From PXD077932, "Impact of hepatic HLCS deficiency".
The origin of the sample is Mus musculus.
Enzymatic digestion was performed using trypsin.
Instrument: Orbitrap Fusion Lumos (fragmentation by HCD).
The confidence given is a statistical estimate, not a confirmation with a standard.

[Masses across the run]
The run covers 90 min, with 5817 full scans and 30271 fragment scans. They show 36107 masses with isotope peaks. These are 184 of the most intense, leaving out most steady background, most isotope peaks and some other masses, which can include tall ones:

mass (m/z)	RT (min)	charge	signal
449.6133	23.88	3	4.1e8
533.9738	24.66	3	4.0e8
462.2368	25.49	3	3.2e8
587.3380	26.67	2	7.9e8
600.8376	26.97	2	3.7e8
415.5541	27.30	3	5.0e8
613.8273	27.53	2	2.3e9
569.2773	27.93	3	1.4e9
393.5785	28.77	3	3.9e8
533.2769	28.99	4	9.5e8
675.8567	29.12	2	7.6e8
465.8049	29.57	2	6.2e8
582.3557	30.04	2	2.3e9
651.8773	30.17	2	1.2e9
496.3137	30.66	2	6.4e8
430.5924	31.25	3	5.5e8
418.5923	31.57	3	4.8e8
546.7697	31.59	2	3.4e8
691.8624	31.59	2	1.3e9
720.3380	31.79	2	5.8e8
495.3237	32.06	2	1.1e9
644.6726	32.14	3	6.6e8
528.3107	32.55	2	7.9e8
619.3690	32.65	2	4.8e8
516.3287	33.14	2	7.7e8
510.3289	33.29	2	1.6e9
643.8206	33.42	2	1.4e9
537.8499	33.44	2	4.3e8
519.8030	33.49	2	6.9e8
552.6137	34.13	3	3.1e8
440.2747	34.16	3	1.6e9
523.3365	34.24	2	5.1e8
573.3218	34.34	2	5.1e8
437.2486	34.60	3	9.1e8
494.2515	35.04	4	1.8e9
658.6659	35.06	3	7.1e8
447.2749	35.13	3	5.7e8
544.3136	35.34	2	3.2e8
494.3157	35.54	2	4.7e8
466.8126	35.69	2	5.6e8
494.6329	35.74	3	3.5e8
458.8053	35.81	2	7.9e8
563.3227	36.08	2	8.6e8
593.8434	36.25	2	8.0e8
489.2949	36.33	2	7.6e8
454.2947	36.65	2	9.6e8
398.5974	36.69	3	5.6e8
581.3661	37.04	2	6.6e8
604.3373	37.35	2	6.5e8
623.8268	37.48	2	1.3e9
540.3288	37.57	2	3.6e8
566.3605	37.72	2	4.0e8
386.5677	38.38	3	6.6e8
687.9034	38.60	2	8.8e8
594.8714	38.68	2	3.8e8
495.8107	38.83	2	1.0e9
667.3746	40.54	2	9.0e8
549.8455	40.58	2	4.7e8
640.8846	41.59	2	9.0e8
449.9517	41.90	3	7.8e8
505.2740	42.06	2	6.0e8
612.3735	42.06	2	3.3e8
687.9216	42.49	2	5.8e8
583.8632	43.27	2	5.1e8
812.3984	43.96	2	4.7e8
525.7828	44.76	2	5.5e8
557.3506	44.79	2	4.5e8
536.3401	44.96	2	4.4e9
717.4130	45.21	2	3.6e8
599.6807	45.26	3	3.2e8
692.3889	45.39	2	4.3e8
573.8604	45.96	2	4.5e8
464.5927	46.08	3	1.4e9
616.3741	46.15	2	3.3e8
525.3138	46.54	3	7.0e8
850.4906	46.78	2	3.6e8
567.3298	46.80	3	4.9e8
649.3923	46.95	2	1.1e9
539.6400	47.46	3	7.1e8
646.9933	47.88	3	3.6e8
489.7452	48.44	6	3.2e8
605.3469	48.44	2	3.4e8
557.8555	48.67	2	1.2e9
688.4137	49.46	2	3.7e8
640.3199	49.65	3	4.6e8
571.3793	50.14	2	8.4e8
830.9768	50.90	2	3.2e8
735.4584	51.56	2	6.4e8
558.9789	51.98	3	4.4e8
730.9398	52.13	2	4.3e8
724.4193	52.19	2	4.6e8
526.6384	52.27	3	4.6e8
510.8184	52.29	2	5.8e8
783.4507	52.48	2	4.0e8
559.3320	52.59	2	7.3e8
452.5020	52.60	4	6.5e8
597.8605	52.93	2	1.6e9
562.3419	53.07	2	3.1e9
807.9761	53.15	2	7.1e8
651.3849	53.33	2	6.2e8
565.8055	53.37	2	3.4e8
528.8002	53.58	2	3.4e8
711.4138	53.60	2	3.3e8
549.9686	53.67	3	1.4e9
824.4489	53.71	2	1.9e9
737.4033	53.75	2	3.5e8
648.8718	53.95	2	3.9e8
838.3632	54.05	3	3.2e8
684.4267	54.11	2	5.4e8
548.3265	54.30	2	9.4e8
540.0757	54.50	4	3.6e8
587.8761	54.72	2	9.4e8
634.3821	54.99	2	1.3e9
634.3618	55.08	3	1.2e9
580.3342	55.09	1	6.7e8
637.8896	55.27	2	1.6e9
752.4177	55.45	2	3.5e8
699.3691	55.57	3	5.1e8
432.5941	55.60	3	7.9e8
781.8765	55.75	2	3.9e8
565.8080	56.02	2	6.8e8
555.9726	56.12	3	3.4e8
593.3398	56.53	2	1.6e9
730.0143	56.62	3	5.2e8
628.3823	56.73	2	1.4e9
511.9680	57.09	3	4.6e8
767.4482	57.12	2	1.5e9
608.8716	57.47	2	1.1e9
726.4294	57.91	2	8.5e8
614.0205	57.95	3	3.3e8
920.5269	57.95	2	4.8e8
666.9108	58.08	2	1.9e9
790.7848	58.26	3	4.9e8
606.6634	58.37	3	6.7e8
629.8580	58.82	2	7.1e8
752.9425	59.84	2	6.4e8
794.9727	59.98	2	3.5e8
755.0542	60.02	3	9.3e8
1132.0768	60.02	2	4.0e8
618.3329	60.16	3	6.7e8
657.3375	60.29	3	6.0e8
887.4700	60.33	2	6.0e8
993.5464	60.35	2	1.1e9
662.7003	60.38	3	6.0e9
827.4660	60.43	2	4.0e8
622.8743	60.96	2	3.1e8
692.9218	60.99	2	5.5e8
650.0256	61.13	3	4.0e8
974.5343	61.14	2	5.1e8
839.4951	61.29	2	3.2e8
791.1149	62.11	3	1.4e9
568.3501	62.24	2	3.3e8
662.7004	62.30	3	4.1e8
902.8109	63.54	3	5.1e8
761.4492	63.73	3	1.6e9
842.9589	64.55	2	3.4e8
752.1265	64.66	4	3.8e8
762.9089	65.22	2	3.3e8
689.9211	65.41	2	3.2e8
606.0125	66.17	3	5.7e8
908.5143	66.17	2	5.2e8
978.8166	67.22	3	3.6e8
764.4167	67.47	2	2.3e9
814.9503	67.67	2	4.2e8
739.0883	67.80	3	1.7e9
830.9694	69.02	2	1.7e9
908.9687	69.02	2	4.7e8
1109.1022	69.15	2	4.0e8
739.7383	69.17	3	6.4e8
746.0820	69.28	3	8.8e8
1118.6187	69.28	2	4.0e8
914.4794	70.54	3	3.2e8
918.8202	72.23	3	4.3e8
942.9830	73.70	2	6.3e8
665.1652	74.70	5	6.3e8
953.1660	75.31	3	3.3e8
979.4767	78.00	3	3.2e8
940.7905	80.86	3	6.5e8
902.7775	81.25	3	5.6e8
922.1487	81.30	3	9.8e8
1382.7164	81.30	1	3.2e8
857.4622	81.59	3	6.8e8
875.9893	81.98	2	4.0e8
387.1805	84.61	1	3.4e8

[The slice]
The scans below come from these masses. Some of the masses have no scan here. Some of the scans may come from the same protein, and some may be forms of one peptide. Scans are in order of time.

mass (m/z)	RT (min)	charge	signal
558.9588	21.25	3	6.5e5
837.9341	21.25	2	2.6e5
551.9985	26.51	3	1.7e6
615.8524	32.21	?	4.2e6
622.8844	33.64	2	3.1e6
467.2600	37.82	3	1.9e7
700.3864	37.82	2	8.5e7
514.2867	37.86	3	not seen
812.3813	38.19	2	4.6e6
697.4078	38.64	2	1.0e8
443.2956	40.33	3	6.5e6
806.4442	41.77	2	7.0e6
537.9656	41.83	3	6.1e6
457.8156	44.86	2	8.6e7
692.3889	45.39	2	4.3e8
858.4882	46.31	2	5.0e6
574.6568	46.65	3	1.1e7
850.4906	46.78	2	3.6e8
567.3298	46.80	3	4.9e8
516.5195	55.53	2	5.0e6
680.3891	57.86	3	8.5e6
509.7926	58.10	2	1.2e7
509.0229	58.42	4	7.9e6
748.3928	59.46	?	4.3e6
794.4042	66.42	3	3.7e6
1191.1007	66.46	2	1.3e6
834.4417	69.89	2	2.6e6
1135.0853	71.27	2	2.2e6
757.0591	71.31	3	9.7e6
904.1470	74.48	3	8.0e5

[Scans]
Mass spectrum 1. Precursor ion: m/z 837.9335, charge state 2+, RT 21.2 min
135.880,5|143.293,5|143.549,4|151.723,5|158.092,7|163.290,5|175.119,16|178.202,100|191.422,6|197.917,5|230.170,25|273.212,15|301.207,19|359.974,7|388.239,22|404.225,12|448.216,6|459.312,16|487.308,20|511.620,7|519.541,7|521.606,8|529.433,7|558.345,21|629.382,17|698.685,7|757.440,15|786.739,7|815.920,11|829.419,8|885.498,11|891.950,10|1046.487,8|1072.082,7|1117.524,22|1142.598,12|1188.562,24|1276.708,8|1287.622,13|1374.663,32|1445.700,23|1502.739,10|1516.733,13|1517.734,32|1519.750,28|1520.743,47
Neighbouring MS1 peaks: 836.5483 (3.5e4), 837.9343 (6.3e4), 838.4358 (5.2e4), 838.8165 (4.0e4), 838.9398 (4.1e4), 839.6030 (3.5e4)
Top hit: [TMT6plex]-ASVAAQQQEETQR (99%)
Protein: E3 ubiquitin-protein ligase ZNF598 (Znf598, Q80YR4)
Peak labels: 158.09 y1-NH3 | 175.12 y1 | 230.17 whole tag | 273.21 a1 | 301.21 b1 | 388.24 b2 | 404.23 y3 | 459.31 a3 | 487.31 b3 | 558.35 b4 | 629.38 b5 | 757.44 b6 | 829.42 p-NH3++ | 885.50 b7 | 1046.49 y8 | 1117.52 y9 | 1142.60 b9 | 1188.56 y10 | 1287.62 y11 | 1374.66 y12

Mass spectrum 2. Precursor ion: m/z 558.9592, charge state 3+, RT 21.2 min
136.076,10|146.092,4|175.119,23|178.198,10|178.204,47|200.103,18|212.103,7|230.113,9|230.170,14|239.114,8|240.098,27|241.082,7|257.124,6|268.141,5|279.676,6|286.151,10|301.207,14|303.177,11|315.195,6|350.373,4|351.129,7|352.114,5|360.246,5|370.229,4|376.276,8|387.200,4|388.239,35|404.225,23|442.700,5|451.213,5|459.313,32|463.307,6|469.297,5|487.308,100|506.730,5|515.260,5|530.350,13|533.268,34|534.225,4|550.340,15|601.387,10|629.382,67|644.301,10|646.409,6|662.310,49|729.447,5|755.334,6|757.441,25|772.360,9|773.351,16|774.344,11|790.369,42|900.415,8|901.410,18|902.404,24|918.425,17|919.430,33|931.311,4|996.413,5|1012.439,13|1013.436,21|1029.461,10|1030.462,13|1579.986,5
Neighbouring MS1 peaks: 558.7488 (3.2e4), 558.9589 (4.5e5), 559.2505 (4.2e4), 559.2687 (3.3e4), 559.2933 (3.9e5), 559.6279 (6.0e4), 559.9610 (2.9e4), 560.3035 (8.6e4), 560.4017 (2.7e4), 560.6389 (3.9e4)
Same neutral mass as scan 1, in a different charge state and at about the same time. Shared peaks include that scan's b1, b2, b3, b5, b6, y1 and y3.
Top hit: [TMT6plex]-ASVAAQQQEETQR (99%)
Protein: E3 ubiquitin-protein ligase ZNF598 (Znf598, Q80YR4)
Peak labels: 175.12 y1 | 200.10 int AQ | 212.10 int TQ-H2O | 230.11 int TQ | 230.17 whole tag | 257.12 int QQ | 286.15 y2-NH3 | 301.21 b1 | 303.18 y2 | 360.25 a2 | 370.23 b2-H2O | 387.20 y3-NH3 | 388.24 b2 | 404.23 y3 | 459.31 a3 | 469.30 b3-H2O | 487.31 b3 | 515.26 y4-H2O | 533.27 y4 | 601.39 a5 | 629.38 b5 | 644.30 y5-H2O | 662.31 y5 | 729.45 a6 | 757.44 b6 | 772.36 y6-H2O | 790.37 y6 | 900.42 y7-H2O | 918.43 y7 | 1029.46 y8-NH3

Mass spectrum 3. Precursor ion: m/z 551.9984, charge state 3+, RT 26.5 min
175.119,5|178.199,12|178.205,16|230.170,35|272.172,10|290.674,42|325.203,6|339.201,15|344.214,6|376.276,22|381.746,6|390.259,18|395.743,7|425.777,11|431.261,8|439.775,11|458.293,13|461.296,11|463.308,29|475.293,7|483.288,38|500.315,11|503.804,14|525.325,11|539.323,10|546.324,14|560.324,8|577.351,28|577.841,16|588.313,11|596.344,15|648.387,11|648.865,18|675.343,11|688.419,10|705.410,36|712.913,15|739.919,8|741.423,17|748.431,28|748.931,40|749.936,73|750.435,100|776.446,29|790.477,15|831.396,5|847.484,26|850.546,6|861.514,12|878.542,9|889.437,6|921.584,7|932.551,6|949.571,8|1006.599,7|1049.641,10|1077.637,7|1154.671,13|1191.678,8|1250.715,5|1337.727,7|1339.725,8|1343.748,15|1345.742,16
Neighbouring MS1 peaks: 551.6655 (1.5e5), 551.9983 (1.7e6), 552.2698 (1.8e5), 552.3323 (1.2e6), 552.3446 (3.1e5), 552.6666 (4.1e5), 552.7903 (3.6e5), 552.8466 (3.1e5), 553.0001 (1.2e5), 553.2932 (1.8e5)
Top hit: [TMT6plex]-NRPPLAAGANSK[TMT6plex] (99%)
Protein: Lamina-associated polypeptide 2, isoforms alpha/zeta (Tmpo, Q61033)
Peak labels: 230.17 whole tag | 290.67 b3-NH3++ | 339.20 b4-NH3++ | 344.21 b1 | 376.28 y1 | 395.74 b5-NH3++ | 431.26 b6-NH3++ | 439.78 b6++ | 463.31 y2 | 475.29 b7++ | 483.29 b2-NH3 | 500.32 b2 | 503.80 b8++ | 539.32 b9++ | 546.32 p-NH3+++ | 560.32 y3-NH3 | 577.35 y3 | 577.84 y10++ | 596.34 b10++ | 648.39 y4 | 705.41 y5 | 776.45 y6 | 790.48 b5-NH3 | 847.48 y7 | 850.55 a6 | 861.51 b6-NH3 | 878.54 b6 | 921.58 a7 | 932.55 b7-NH3 | 949.57 b7 | 1006.60 b8 | 1049.64 a9 | 1077.64 b9 | 1154.67 y10 | 1191.68 b10

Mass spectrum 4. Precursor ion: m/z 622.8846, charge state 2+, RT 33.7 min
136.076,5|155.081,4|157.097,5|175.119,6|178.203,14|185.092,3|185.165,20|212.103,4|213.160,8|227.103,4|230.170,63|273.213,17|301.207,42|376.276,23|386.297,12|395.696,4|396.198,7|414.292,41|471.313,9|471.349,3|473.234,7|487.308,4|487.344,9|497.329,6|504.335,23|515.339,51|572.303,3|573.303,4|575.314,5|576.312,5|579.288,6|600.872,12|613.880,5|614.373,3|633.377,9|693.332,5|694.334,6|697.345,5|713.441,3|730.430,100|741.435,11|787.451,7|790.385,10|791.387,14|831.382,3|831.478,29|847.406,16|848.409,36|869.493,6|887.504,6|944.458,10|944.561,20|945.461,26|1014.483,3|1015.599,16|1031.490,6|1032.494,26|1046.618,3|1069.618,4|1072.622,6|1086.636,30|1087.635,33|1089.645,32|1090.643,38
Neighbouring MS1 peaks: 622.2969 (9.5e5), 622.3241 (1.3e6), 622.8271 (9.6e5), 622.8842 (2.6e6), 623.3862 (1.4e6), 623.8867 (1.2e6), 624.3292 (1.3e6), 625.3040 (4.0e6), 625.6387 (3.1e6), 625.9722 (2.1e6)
Top hit: [TMT6plex]-ALTPEQK[TMT6plex] (99%)
Protein: Fructose-bisphosphate aldolase B (Aldob, Q91Y97) (or a close relative)
Peak labels: 227.10 int PE | 230.17 whole tag | 273.21 a1 | 301.21 b1 | 376.28 y1 | 386.30 a2 | 414.29 b2 | 487.31 y2-NH3 | 487.34 a3 | 497.33 b3-H2O | 504.34 y2 | 515.34 b3 | 613.88 p-H2O++ | 614.37 p-NH3++ | 633.38 y3 | 713.44 a5 | 730.43 y4 | 741.44 b5 | 831.48 y5 | 869.49 b6 | 944.56 y6

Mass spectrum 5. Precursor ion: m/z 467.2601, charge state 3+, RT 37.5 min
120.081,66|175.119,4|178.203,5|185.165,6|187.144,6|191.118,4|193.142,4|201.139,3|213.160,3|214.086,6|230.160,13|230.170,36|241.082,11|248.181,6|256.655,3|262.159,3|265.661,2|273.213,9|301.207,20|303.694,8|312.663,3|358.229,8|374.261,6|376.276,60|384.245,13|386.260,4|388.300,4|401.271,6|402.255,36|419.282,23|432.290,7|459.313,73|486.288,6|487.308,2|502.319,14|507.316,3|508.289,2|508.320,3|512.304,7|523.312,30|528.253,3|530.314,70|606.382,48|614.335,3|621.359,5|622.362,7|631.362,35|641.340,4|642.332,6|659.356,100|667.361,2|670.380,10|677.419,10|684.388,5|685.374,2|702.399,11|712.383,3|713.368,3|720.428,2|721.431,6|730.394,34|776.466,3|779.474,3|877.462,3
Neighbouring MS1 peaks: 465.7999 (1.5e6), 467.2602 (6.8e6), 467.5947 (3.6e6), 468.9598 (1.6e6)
Top hit: [TMT6plex]-ATQEAFM[Oxidation]K[TMT6plex] (99%)
Protein: Fructose-bisphosphate aldolase B (Aldob, Q91Y97)
Peak labels: 120.08 F immonium | 230.16 y2-CH4SO++ | 230.17 whole tag | 262.16 y2++ | 273.21 a1 | 301.21 b1 | 374.26 a2 | 376.28 y1 | 384.25 b2-H2O | 402.26 b2 | 459.31 y2-CH4SO | 502.32 a3 | 512.30 b3-H2O | 523.31 y2 | 530.31 b3 | 606.38 y3-CH4SO | 631.36 a4 | 641.34 b4-H2O | 642.33 b4-NH3 | 659.36 b4 | 670.38 y3 | 677.42 y4-CH4SO | 702.40 a5 | 712.38 b5-H2O | 713.37 b5-NH3 | 730.39 b5 | 877.46 b6

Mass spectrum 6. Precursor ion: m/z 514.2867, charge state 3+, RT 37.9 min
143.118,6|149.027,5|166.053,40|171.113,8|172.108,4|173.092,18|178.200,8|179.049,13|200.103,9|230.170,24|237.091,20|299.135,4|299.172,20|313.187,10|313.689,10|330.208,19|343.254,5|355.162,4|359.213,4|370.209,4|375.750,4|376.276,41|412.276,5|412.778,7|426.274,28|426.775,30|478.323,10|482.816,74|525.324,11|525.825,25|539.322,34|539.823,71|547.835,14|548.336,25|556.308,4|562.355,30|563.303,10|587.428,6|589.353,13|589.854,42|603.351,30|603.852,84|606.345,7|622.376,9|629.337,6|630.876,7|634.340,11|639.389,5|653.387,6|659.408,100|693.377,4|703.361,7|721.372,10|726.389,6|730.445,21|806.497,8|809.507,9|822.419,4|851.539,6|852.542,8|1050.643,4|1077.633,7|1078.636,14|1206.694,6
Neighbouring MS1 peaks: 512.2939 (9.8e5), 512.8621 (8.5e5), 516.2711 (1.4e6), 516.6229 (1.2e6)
Top hit: [TMT6plex]-K[TMT6plex]YTPEQVAM[Oxidation] (99%)
Protein: Fructose-bisphosphate aldolase B (Aldob, Q91Y97)
Peak labels: 166.05 y1 | 173.09 y2-CH4SO | 230.17 whole tag | 237.09 y2 | 375.75 b2++ | 426.27 b3++ | 539.32 b5++ | 587.43 b1 | 603.35 b6++ | 851.54 b3 | 1077.63 b5

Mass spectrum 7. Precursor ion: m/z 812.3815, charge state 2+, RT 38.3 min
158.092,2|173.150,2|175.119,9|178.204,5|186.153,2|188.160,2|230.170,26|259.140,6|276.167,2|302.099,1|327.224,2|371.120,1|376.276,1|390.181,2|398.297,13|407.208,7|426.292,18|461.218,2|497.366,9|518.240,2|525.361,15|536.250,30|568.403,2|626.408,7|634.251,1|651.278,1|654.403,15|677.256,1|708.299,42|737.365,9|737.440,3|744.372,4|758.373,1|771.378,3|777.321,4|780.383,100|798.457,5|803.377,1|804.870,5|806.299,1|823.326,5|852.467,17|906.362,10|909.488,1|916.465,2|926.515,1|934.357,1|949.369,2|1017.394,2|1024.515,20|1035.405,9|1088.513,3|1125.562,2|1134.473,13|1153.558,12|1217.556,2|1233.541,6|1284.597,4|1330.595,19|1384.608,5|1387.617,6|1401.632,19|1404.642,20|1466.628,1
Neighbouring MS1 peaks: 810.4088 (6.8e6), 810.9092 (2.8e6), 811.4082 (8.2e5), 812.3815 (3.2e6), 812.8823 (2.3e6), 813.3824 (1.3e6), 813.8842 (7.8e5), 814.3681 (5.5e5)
Top hit: [TMT6plex]-PVVEM[Oxidation]DGDEMTR (99%)
Protein: Isocitrate dehydrogenase [NADP], mitochondrial (Idh2, P54071)
Peak labels: 158.09 y1-NH3 | 175.12 y1 | 230.17 whole tag | 259.14 y2-NH3 | 276.17 y2 | 302.10 int GDE | 327.22 b1 | 390.18 y3-NH3 | 398.30 a2 | 407.21 y3 | 426.29 b2 | 497.37 a3 | 518.24 y4-H2O | 525.36 b3 | 536.25 y4 | 626.41 a4 | 634.25 y5-NH3 | 651.28 y5 | 654.40 b4 | 708.30 y6 | 737.44 b5-CH4SO | 780.38 p-CH4SO++ | 803.38 p-H2O++ | 806.30 y7-NH3 | 823.33 y7 | 852.47 b6-CH4SO | 906.36 y8-CH4SO | 909.49 b7-CH4SO | 916.47 b6 | 1024.52 b8-CH4SO | 1035.41 y9-CH4SO | 1088.51 b8 | 1134.47 y10-CH4SO | 1153.56 b9-CH4SO | 1217.56 b9 | 1233.54 y11-CH4SO | 1284.60 b10-CH4SO | 1330.60 b10-H2O

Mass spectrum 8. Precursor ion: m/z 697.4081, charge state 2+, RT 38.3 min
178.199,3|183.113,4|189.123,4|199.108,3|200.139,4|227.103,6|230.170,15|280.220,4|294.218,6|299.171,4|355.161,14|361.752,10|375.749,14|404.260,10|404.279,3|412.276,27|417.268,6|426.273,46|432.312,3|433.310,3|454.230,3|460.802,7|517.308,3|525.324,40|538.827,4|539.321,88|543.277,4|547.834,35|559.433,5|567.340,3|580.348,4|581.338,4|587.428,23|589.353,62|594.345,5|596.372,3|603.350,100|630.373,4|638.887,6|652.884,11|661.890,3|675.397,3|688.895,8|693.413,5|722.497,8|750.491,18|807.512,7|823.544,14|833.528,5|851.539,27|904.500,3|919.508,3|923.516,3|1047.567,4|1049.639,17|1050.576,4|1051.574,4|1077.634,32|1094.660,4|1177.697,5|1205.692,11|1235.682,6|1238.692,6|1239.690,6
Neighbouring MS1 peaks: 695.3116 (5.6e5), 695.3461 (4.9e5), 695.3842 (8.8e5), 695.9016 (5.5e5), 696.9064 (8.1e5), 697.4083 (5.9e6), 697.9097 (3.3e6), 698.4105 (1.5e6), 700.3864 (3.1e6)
Compared with scan 6, this peptide measures about 147.04 Da lighter. Shared peaks include scan 6's b1, b3, b5, b5++ and b6++.
Top hit: [TMT6plex]-K[TMT6plex]YTPEQVA (99%)
Protein: Fructose-bisphosphate aldolase B (Aldob, Q91Y97)
Peak labels: 189.12 y2 | 199.11 int TP | 227.10 int PE | 230.17 whole tag | 299.17 y3-H2O | 355.16 int PEQ | 454.23 int PEQV | 539.32 b5++ | 543.28 y5 | 559.43 a1 | 587.43 b1 | 594.35 b6-H2O++ | 603.35 b6++ | 652.88 b7++ | 688.90 p-NH3++ | 722.50 a2 | 750.49 b2 | 823.54 a3 | 833.53 b3-H2O | 851.54 b3 | 1049.64 a5 | 1077.63 b5 | 1177.70 a6 | 1205.69 b6

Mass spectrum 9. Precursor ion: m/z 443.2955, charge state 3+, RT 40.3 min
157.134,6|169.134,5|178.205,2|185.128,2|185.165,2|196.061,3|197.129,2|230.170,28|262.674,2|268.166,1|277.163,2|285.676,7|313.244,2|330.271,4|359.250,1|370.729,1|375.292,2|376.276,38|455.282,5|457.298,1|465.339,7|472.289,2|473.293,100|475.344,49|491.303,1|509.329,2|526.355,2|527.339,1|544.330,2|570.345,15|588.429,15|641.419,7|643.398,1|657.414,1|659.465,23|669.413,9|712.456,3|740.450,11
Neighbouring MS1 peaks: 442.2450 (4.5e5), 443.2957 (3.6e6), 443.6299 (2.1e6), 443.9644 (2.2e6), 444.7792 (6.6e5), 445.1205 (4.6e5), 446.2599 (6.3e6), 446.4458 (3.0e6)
Top hit: K[TMT6plex]DPVAIVK[TMT6plex] (80%) / [TMT6plex]-KDPVAIVK[TMT6plex] (10%)
Same sequence; the site is what is uncertain.
Protein: Large ribosomal subunit protein uL13m (Mrpl13, Q9D1P0)
Peak labels (first sequence): 157.13 int AI-CO | 169.13 int PV-CO | 185.13 int AI | 197.13 int PV | 230.17 whole tag | 268.17 int PVA | 277.16 b3-NH3++ | 285.68 b3++ | 330.27 a1 | 359.25 y1-NH3 | 370.73 b5++ | 376.28 y1 | 455.28 b2-H2O | 473.29 b2 | 475.34 y2 | 570.35 b3 | 588.43 y3 | 641.42 a4 | 659.47 y4 | 669.41 b4 | 712.46 a5 | 740.45 b5

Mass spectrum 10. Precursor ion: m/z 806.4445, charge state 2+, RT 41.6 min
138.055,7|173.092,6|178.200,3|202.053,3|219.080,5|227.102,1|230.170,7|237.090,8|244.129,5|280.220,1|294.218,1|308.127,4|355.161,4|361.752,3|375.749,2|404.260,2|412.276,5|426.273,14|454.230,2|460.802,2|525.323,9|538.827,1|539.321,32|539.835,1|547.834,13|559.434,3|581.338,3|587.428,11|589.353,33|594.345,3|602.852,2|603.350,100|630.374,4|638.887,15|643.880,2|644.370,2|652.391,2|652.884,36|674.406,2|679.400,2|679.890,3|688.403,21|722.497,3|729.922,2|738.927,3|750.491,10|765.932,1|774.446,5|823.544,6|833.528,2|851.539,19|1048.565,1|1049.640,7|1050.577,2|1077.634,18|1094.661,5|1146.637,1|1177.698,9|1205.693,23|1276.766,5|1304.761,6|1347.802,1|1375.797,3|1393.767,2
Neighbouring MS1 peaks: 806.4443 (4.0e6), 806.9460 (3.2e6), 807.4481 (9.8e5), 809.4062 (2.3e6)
Compared with scan 6, the neutral mass is about 71.04 Da heavier. The peaks in common include that scan's b1, b3, b5, b5++ and b6++. Moved by the same mass: that scan's y1 to 237.09 (y2 here), y2 to 308.13 (y3 here).
Top hit: [TMT6plex]-K[TMT6plex]YTPEQVAM[Oxidation]A (99%)
Protein: Fructose-bisphosphate aldolase B (Aldob, Q91Y97)
Peak labels: 173.09 y2-CH4SO | 219.08 y2-H2O | 227.10 int PE | 230.17 whole tag | 237.09 y2 | 244.13 y3-CH4SO | 308.13 y3 | 355.16 int PEQ | 454.23 int PEQV | 539.32 b5++ | 559.43 a1 | 587.43 b1 | 594.35 b6-H2O++ | 603.35 b6++ | 643.88 b7-H2O++ | 644.37 b7-NH3++ | 652.88 b7++ | 679.40 b8-H2O++ | 679.89 b8-NH3++ | 688.40 b8++ | 722.50 a2 | 750.49 b2 | 774.45 p-CH4SO++ | 823.54 a3 | 833.53 b3-H2O | 851.54 b3 | 1049.64 a5 | 1077.63 b5 | 1177.70 a6 | 1205.69 b6 | 1276.77 a7 | 1304.76 b7 | 1347.80 a8 | 1375.80 b8

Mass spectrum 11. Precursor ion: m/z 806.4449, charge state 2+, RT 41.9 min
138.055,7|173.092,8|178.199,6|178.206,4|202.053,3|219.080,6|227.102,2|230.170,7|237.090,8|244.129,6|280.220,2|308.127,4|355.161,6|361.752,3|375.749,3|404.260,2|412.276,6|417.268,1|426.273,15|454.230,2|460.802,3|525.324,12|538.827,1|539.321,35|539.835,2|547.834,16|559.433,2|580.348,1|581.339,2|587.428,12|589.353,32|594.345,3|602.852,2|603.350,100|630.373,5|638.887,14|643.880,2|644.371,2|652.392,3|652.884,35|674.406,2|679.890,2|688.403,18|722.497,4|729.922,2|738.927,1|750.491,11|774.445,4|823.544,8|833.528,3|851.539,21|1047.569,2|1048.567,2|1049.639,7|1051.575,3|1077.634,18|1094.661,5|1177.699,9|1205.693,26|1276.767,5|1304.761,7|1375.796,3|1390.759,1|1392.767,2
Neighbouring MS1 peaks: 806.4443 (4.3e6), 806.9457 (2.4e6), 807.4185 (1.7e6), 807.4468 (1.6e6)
Same precursor as scan 10 and at about the same time. Shared peaks include that scan's b6, b6++, b7, b7++, b8, b8++, y2 and y3.
Top hit: [TMT6plex]-K[TMT6plex]YTPEQVAM[Oxidation]A (99%)
Protein: Fructose-bisphosphate aldolase B (Aldob, Q91Y97)
Peak labels: 173.09 y2-CH4SO | 219.08 y2-H2O | 227.10 int PE | 230.17 whole tag | 237.09 y2 | 244.13 y3-CH4SO | 308.13 y3 | 355.16 int PEQ | 454.23 int PEQV | 539.32 b5++ | 559.43 a1 | 587.43 b1 | 594.35 b6-H2O++ | 603.35 b6++ | 643.88 b7-H2O++ | 644.37 b7-NH3++ | 652.88 b7++ | 679.89 b8-NH3++ | 688.40 b8++ | 722.50 a2 | 750.49 b2 | 774.45 p-CH4SO++ | 823.54 a3 | 833.53 b3-H2O | 851.54 b3 | 1049.64 a5 | 1077.63 b5 | 1177.70 a6 | 1205.69 b6 | 1276.77 a7 | 1304.76 b7 | 1375.80 b8

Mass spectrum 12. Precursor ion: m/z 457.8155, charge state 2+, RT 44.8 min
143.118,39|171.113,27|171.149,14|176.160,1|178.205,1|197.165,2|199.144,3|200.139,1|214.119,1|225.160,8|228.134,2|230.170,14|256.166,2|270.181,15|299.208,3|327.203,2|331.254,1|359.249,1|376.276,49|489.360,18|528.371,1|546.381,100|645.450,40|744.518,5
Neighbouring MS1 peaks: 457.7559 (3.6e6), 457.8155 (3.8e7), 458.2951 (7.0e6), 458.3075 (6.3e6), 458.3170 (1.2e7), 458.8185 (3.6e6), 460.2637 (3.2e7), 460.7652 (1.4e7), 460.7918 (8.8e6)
Top hit: GIVVGIK[TMT6plex] (99%)
Protein: Fructose-bisphosphate aldolase B (Aldob, Q91Y97)
Peak labels: 143.12 a2 | 171.11 b2 | 171.15 int VV-CO | 199.14 int VV | 230.17 whole tag | 256.17 int VVG | 270.18 b3 | 359.25 y1-NH3 | 376.28 y1 | 489.36 y2 | 528.37 y3-H2O | 546.38 y3 | 645.45 y4 | 744.52 y5

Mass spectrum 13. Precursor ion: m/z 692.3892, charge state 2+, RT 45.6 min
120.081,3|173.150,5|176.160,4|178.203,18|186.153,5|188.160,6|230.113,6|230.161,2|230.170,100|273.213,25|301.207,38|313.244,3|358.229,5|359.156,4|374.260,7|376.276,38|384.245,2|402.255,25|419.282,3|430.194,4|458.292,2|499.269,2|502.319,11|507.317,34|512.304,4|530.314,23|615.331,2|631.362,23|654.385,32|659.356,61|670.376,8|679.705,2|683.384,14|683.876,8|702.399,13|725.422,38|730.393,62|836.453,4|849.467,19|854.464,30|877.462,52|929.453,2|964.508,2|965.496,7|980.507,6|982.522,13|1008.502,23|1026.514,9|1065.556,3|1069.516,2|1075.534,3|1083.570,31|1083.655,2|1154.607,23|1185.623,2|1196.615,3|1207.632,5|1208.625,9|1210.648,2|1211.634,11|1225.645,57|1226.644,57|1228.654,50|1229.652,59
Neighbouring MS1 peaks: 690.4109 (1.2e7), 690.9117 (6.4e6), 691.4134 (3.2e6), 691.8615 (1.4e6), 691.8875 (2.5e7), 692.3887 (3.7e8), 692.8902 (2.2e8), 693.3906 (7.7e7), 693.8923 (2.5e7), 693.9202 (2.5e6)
Compared with scan 5, this peptide measures about 15.99 Da lighter. Shared peaks include that scan's b1, b2, b3, b4, b5, b6 and y1. Moved by the same mass: that scan's y2 to 507.32, y3 to 654.39.
Top hit: [TMT6plex]-ATQEAFMK[TMT6plex] (99%)
Protein: Fructose-bisphosphate aldolase B (Aldob, Q91Y97)
Peak labels: 120.08 F immonium | 230.11 int TQ | 230.17 whole tag | 273.21 a1 | 301.21 b1 | 359.16 int TQE | 374.26 a2 | 376.28 y1 | 384.25 b2-H2O | 402.26 b2 | 430.19 int TQEA | 502.32 a3 | 507.32 y2 | 512.30 b3-H2O | 530.31 b3 | 631.36 a4 | 654.39 y3 | 659.36 b4 | 683.38 p-H2O++ | 683.88 p-NH3++ | 702.40 a5 | 725.42 y4 | 730.39 b5 | 836.45 y5-H2O | 849.47 a6 | 854.46 y5 | 877.46 b6 | 964.51 y6-H2O | 965.50 y6-NH3 | 980.51 a7 | 982.52 y6 | 1008.50 b7 | 1065.56 y7-H2O | 1083.57 y7

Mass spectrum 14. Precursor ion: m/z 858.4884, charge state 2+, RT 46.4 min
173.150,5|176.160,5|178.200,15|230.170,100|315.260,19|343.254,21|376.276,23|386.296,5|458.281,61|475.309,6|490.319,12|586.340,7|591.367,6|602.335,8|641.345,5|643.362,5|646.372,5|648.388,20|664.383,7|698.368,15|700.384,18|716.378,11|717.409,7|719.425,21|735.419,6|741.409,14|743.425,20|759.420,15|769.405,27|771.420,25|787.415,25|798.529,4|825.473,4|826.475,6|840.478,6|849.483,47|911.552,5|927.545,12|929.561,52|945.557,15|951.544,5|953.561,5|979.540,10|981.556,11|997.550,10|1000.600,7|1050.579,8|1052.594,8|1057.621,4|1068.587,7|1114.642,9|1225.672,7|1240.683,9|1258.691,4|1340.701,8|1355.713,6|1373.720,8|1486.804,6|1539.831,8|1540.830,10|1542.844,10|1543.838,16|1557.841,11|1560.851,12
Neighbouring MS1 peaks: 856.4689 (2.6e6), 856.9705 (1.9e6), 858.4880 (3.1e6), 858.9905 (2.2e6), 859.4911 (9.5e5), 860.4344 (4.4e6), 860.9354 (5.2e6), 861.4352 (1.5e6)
Top hit: unidentified

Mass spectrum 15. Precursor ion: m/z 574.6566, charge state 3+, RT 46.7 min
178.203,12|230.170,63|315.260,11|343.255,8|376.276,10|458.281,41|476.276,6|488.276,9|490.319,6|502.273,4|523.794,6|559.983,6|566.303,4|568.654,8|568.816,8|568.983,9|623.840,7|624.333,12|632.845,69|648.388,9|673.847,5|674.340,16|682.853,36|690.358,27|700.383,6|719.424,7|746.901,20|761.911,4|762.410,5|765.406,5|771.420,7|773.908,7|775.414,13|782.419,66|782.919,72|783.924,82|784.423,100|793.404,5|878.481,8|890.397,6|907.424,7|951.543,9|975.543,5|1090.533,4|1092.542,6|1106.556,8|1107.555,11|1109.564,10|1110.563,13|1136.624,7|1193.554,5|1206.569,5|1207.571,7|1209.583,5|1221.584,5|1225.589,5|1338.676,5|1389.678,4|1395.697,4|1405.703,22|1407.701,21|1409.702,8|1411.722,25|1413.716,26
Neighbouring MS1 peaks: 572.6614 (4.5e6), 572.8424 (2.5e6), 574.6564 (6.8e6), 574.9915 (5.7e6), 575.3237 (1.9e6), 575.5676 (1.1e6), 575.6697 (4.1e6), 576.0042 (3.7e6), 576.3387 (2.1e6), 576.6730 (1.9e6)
Top hit: no peptide assigned

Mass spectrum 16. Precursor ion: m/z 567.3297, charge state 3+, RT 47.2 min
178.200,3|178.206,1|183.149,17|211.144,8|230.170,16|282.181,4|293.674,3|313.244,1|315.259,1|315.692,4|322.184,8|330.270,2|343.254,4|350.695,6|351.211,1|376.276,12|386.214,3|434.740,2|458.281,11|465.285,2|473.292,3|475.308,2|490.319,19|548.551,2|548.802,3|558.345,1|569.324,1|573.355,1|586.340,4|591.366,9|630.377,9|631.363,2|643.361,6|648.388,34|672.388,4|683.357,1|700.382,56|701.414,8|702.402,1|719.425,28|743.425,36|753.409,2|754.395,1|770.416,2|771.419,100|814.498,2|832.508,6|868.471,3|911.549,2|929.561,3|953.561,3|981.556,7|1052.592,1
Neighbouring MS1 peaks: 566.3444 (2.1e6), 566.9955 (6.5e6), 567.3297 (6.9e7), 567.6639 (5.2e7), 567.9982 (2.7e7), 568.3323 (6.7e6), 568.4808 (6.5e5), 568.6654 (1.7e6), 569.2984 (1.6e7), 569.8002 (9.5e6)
Top hit: [TMT6plex]-LDQGGAPLAGTNK[TMT6plex] (99%)
Protein: Fructose-bisphosphate aldolase B (Aldob, Q91Y97)
Peak labels: 183.15 int PL-CO | 211.14 int PL | 230.17 whole tag | 282.18 int APL | 315.26 a1 | 315.69 y4-H2O++ | 343.25 b1 | 351.21 y5-H2O++ | 376.28 y1 | 458.28 b2 | 465.29 y7++ | 473.29 y2-NH3 | 490.32 y2 | 558.35 a3 | 573.36 y3-H2O | 586.34 b3 | 591.37 y3 | 630.38 y4-H2O | 631.36 y4-NH3 | 643.36 b4 | 648.39 y4 | 672.39 a5 | 683.36 b5-NH3 | 700.38 b5 | 701.41 y5-H2O | 702.40 y5-NH3 | 719.43 y5 | 743.43 a6 | 753.41 b6-H2O | 754.40 b6-NH3 | 771.42 b6 | 814.50 y6-H2O | 832.51 y6 | 868.47 b7 | 911.55 y7-H2O | 929.56 y7 | 953.56 a8 | 981.56 b8 | 1052.59 b9

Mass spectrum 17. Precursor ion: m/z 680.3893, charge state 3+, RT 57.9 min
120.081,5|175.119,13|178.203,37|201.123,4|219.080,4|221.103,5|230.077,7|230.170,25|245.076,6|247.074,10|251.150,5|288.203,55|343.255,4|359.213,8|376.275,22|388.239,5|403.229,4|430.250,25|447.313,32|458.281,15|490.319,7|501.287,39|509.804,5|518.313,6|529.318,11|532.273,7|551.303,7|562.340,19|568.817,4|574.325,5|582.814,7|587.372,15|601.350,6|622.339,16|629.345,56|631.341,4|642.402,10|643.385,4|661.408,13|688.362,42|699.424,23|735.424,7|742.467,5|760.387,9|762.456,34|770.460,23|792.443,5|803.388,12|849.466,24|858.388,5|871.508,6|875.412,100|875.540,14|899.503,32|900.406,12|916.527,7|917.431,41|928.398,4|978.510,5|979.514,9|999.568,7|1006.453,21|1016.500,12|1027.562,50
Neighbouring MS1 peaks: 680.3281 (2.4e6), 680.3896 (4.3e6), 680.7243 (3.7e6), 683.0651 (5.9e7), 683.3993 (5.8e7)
Top hit: [TMT6plex]-LDALGAEQHLTVDAK[TMT6plex] (99%)
Protein: ADP-sugar pyrophosphatase (Nudt5, Q9JKX6)
Peak labels: 230.17 whole tag | 343.26 b1 | 376.28 y1 | 447.31 y2 | 458.28 b2 | 529.32 b3 | 562.34 y3 | 582.81 b9++ | 642.40 b4 | 661.41 y4 | 699.42 b5 | 742.47 a6 | 762.46 y5 | 770.46 b6 | 871.51 a7 | 875.54 y6 | 899.50 b7 | 999.57 a8 | 1027.56 b8

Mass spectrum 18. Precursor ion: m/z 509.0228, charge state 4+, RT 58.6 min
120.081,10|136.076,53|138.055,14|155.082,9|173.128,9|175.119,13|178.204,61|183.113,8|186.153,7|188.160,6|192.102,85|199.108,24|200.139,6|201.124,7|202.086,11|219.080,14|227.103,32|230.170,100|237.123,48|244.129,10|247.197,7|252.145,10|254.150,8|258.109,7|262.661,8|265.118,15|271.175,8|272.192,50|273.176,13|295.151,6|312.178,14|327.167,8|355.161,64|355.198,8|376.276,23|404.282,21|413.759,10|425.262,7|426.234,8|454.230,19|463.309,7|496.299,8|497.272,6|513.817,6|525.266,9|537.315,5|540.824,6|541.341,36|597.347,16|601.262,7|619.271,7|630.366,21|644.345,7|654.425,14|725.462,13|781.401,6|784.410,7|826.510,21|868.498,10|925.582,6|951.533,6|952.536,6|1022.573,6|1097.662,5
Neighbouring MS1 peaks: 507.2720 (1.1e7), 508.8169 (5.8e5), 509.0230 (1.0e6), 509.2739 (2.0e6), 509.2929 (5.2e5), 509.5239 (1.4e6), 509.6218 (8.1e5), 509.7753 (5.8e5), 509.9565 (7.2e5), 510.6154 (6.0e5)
Top hit: [TMT6plex]-YTPEQVAM[Oxidation]ATVTALHR (90%)
Protein: Fructose-bisphosphate aldolase B (Aldob, Q91Y97)
Peak labels: 136.08 Y immonium | 175.12 y1 | 230.17 whole tag | 295.15 y2-NH3 | 312.18 y2 | 425.26 y3 | 496.30 y4 | 597.35 y5 | 868.50 y8 | 951.53 y9-CH4SO | 952.54 y9-CH4SO isotope | 1022.57 y10-CH4SO

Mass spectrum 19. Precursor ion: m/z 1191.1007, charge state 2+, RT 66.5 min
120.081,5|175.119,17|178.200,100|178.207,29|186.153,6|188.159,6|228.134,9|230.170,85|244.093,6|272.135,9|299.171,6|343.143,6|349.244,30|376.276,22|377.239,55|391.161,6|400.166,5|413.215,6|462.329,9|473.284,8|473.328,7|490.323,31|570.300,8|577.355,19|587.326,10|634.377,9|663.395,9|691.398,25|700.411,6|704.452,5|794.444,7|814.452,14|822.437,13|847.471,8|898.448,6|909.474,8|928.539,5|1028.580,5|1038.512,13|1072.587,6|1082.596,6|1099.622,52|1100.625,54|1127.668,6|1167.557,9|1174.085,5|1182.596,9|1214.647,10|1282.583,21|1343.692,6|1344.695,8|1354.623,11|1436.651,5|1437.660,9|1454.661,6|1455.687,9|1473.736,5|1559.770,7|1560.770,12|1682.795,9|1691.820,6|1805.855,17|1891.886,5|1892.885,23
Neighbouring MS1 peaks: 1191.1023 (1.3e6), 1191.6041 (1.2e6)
Top hit: [TMT6plex]-FLSGGMSEEDATLNLNAINR (99%)
Protein: Fructose-bisphosphate aldolase B (Aldob, Q91Y97)
Peak labels: 120.08 F immonium | 175.12 y1 | 228.13 int LN | 230.17 whole tag | 272.14 y2-NH3 | 299.17 int LNA | 349.24 a1 | 377.24 b1 | 413.22 int NLNA | 462.33 a2 | 473.28 y4 | 490.32 b2 | 570.30 y5-NH3 | 577.36 b3 | 587.33 y5 | 634.38 b4 | 691.40 b5 | 700.41 y6 | 794.44 a6 | 814.45 y7 | 822.44 b6 | 909.47 b7 | 1028.58 y9 | 1038.51 b8 | 1082.60 y10-NH3 | 1099.62 y10 | 1100.63 y10 isotope | 1167.56 b9 | 1182.60 p-NH3++ | 1214.65 y11 | 1282.58 b10 | 1343.69 y12 | 1344.70 y12 isotope | 1436.65 b12-H2O | 1437.66 b12-H2O isotope | 1454.66 b12 | 1559.77 y14 | 1560.77 y14 isotope | 1891.89 y18

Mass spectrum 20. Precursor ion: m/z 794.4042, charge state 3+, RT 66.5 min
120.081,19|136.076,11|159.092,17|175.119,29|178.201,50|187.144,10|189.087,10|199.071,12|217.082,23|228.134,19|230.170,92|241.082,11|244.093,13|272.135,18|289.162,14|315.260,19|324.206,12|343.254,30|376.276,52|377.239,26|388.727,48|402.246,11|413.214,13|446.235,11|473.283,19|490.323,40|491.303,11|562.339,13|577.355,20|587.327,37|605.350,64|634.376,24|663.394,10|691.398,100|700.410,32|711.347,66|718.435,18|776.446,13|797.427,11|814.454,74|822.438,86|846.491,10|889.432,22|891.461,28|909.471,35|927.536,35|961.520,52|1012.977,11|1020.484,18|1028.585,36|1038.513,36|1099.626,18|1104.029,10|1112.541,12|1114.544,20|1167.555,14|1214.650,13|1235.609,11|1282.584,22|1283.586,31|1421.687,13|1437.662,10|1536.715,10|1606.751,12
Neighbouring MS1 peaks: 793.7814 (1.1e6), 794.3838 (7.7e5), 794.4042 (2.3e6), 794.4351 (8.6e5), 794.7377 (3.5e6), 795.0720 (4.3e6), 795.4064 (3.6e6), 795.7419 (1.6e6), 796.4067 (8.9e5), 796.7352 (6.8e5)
The same neutral mass as scan 19, at another charge and at about the same time. The peaks in common include scan 19's y1, y4, y5, y6, y7, y9, y10 and y11.
Top hit: [TMT6plex]-FLSGGMSEEDATLNLNAINR (99%)
Protein: Fructose-bisphosphate aldolase B (Aldob, Q91Y97)
Peak labels: 120.08 F immonium | 175.12 y1 | 189.09 int SE-CO | 199.07 int SE-H2O | 217.08 int SE | 228.13 int LN | 230.17 whole tag | 272.14 y2-NH3 | 289.16 y2 | 377.24 b1 | 402.25 y3 | 413.21 int NLNA | 473.28 y4 | 490.32 b2 | 577.36 b3 | 587.33 y5 | 634.38 b4 | 691.40 b5 | 700.41 y6 | 797.43 y7-NH3 | 814.45 y7 | 822.44 b6 | 891.46 b7-H2O | 909.47 b7 | 927.54 y8 | 1028.59 y9 | 1038.51 b8 | 1099.63 y10 | 1167.56 b9 | 1214.65 y11 | 1282.58 b10 | 1283.59 b10 isotope

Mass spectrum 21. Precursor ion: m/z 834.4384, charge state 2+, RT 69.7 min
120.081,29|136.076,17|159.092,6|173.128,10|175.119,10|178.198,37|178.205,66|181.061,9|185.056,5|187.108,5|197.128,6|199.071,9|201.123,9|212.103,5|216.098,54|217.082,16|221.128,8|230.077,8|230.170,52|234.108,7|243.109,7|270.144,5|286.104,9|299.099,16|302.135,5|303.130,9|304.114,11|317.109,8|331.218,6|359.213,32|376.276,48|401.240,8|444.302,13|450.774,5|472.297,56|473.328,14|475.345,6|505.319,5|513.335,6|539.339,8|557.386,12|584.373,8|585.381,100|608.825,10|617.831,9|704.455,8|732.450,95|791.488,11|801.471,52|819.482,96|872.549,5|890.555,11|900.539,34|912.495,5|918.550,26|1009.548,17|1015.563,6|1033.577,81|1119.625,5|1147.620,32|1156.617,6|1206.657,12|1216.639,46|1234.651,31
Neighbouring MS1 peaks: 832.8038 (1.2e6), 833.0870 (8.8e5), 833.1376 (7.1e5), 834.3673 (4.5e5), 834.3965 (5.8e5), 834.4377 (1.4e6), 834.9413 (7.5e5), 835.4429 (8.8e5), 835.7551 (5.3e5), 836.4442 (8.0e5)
Top hit: [TMT6plex]-ELLFSVDNSISQS (99%)
Protein: Fructose-bisphosphate aldolase B (Aldob, Q91Y97)
Peak labels: 120.08 F immonium | 173.13 int SI-CO | 187.11 int SV | 201.12 int SI | 216.10 y2-H2O | 217.08 y2-NH3 | 230.08 int DN | 230.17 whole tag | 234.11 y2 | 299.10 int DNS-H2O | 302.14 int SVD | 303.13 y3-H2O | 304.11 y3-NH3 | 317.11 int DNS | 331.22 a1 | 359.21 b1 | 444.30 a2 | 472.30 b2 | 557.39 a3 | 585.38 b3 | 704.46 a4 | 732.45 b4 | 791.49 a5 | 801.47 b5-H2O | 819.48 b5 | 890.56 a6 | 900.54 b6-H2O | 918.55 b6 | 1015.56 b7-H2O | 1033.58 b7 | 1119.63 a8 | 1147.62 b8 | 1206.66 a9 | 1216.64 b9-H2O | 1234.65 b9

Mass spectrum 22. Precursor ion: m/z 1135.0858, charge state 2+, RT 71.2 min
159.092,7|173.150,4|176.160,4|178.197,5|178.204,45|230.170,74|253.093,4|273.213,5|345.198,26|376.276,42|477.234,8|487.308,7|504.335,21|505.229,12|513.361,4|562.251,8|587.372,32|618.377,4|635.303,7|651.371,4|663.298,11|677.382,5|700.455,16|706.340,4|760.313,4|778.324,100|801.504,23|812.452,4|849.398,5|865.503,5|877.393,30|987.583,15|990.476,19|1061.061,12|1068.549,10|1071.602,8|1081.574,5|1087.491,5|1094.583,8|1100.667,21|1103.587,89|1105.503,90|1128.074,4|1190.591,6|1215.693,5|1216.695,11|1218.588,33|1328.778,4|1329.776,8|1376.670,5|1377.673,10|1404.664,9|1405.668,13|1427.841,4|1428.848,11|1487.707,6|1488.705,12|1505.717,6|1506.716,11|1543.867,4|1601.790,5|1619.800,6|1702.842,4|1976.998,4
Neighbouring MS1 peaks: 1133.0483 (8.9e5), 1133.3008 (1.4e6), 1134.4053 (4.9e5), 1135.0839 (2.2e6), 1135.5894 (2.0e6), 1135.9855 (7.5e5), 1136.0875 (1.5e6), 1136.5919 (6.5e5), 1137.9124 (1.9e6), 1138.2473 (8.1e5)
Top hit: [TMT6plex]-DC[Carbamidomethyl]GTDVLDLWTLM[Oxidation]QK[TMT6plex] (99%)
Protein: Isoamyl acetate-hydrolyzing esterase 1 homolog (Iah1, Q9DB29)
Peak labels: 159.09 W immonium | 230.17 whole tag | 345.20 b1 | 376.28 y1 | 477.23 a2 | 487.31 y2-NH3 | 504.34 y2 | 505.23 b2 | 562.25 b3 | 587.37 y3-CH4SO | 635.30 a4 | 651.37 y3 | 663.30 b4 | 700.46 y4-CH4SO | 760.31 b5-H2O | 778.32 b5 | 801.50 y5-CH4SO | 849.40 a6 | 865.50 y5 | 877.39 b6 | 987.58 y6-CH4SO | 990.48 b7 | 1087.49 b8-H2O | 1100.67 y7-CH4SO | 1105.50 b8 | 1190.59 a9 | 1215.69 y8-CH4SO | 1218.59 b9 | 1328.78 y9-CH4SO | 1376.67 a10 | 1404.66 b10 | 1405.67 b10 isotope | 1427.84 y10-CH4SO | 1487.71 b11-H2O | 1505.72 b11

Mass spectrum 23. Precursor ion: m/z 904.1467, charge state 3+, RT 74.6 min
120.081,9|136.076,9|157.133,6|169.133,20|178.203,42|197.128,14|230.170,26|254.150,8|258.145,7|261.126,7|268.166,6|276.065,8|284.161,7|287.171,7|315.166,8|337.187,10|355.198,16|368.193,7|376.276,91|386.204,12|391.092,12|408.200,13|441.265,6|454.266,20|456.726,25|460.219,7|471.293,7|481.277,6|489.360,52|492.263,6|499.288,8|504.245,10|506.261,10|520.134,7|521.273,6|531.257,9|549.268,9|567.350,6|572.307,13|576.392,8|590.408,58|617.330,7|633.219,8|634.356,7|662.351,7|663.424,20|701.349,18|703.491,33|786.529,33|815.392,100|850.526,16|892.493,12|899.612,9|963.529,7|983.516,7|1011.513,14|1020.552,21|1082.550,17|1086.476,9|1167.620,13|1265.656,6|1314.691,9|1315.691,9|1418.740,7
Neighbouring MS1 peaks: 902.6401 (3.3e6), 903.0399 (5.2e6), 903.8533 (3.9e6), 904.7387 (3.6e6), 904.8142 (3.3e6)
Top hit: [TMT6plex]-GPGMENPVAVTIFFGANDSSLK[TMT6plex] as its M+1 isotope (99%)
Protein: Isoamyl acetate-hydrolyzing esterase 1 homolog (Iah1, Q9DB29)
Peak labels: 120.08 F immonium | 169.13 int PV-CO | 197.13 int PV | 230.17 whole tag | 268.17 int PVA | 376.28 y1 | 441.27 b3 | 489.36 y2 | 572.31 b4 | 576.39 y3 | 663.42 y4 | 701.35 b5 | 815.39 b6 | 892.49 y6 | 963.53 y7 | 983.52 a8 | 1011.51 b8 | 1020.55 y8 | 1082.55 b9 | 1167.62 y9 | 1314.69 y10 | 1315.69 y10 isotope

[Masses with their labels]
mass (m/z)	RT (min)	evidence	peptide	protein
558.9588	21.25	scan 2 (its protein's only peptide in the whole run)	[TMT6plex]-ASVAAQQQEETQR	Znf598 (rests on one peptide)
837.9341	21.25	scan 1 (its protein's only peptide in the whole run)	[TMT6plex]-ASVAAQQQEETQR	Znf598 (rests on one peptide)
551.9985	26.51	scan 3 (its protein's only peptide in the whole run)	[TMT6plex]-NRPPLAAGANSK[TMT6plex]	Tmpo (rests on one peptide)
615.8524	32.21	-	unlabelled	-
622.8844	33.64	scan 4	[TMT6plex]-ALTPEQK[TMT6plex]	Aldob (or a close relative)
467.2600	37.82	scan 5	[TMT6plex]-ATQEAFM[Oxidation]K[TMT6plex]	Aldob
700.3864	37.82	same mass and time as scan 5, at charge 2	[TMT6plex]-ATQEAFM[Oxidation]K[TMT6plex]	Aldob
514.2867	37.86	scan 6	[TMT6plex]-K[TMT6plex]YTPEQVAM[Oxidation]	Aldob
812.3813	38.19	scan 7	[TMT6plex]-PVVEM[Oxidation]DGDEMTR	Idh2
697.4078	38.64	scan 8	[TMT6plex]-K[TMT6plex]YTPEQVA	Aldob
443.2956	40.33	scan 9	K[TMT6plex]DPVAIVK[TMT6plex] (site uncertain)	Mrpl13
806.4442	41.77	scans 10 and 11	[TMT6plex]-K[TMT6plex]YTPEQVAM[Oxidation]A	Aldob
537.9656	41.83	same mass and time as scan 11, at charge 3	[TMT6plex]-K[TMT6plex]YTPEQVAM[Oxidation]A	Aldob
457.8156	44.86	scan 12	GIVVGIK[TMT6plex]	Aldob
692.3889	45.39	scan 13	[TMT6plex]-ATQEAFMK[TMT6plex]	Aldob
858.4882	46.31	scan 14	unlabelled	-
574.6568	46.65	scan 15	unlabelled	-
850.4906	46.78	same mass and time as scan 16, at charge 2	[TMT6plex]-LDQGGAPLAGTNK[TMT6plex]	Aldob
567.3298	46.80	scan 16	[TMT6plex]-LDQGGAPLAGTNK[TMT6plex]	Aldob
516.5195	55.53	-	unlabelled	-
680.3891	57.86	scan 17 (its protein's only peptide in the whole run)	[TMT6plex]-LDALGAEQHLTVDAK[TMT6plex]	Nudt5 (rests on one peptide)
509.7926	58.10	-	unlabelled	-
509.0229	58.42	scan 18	[TMT6plex]-YTPEQVAM[Oxidation]ATVTALHR	Aldob
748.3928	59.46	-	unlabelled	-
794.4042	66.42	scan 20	[TMT6plex]-FLSGGMSEEDATLNLNAINR	Aldob
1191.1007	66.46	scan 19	[TMT6plex]-FLSGGMSEEDATLNLNAINR	Aldob
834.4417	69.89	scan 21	[TMT6plex]-ELLFSVDNSISQS	Aldob
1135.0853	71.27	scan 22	[TMT6plex]-DC[Carbamidomethyl]GTDVLDLWTLM[Oxidation]QK[TMT6plex]	Iah1
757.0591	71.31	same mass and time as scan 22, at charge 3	[TMT6plex]-DC[Carbamidomethyl]GTDVLDLWTLM[Oxidation]QK[TMT6plex]	Iah1
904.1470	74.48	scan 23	[TMT6plex]-GPGMENPVAVTIFFGANDSSLK[TMT6plex] as its M+1 isotope	Iah1

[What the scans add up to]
- Scans 4, 5, 6, 8, 10, 11, 12, 13, 16, 18, 19, 20 and 21: 10 peptides of Fructose-bisphosphate aldolase B (Aldob, Q91Y97). These scans cover residues 7-13, 61-73, 102-121, 243-259, 270-289 and 323-330 of its 364 residues. 1 of the peptides could also come from a close relative.
- Scans 22 and 23: 2 peptides of Isoamyl acetate-hydrolyzing esterase 1 homolog (Iah1, Q9DB29). These scans cover residues 73-94 and 172-186 of its 249 residues.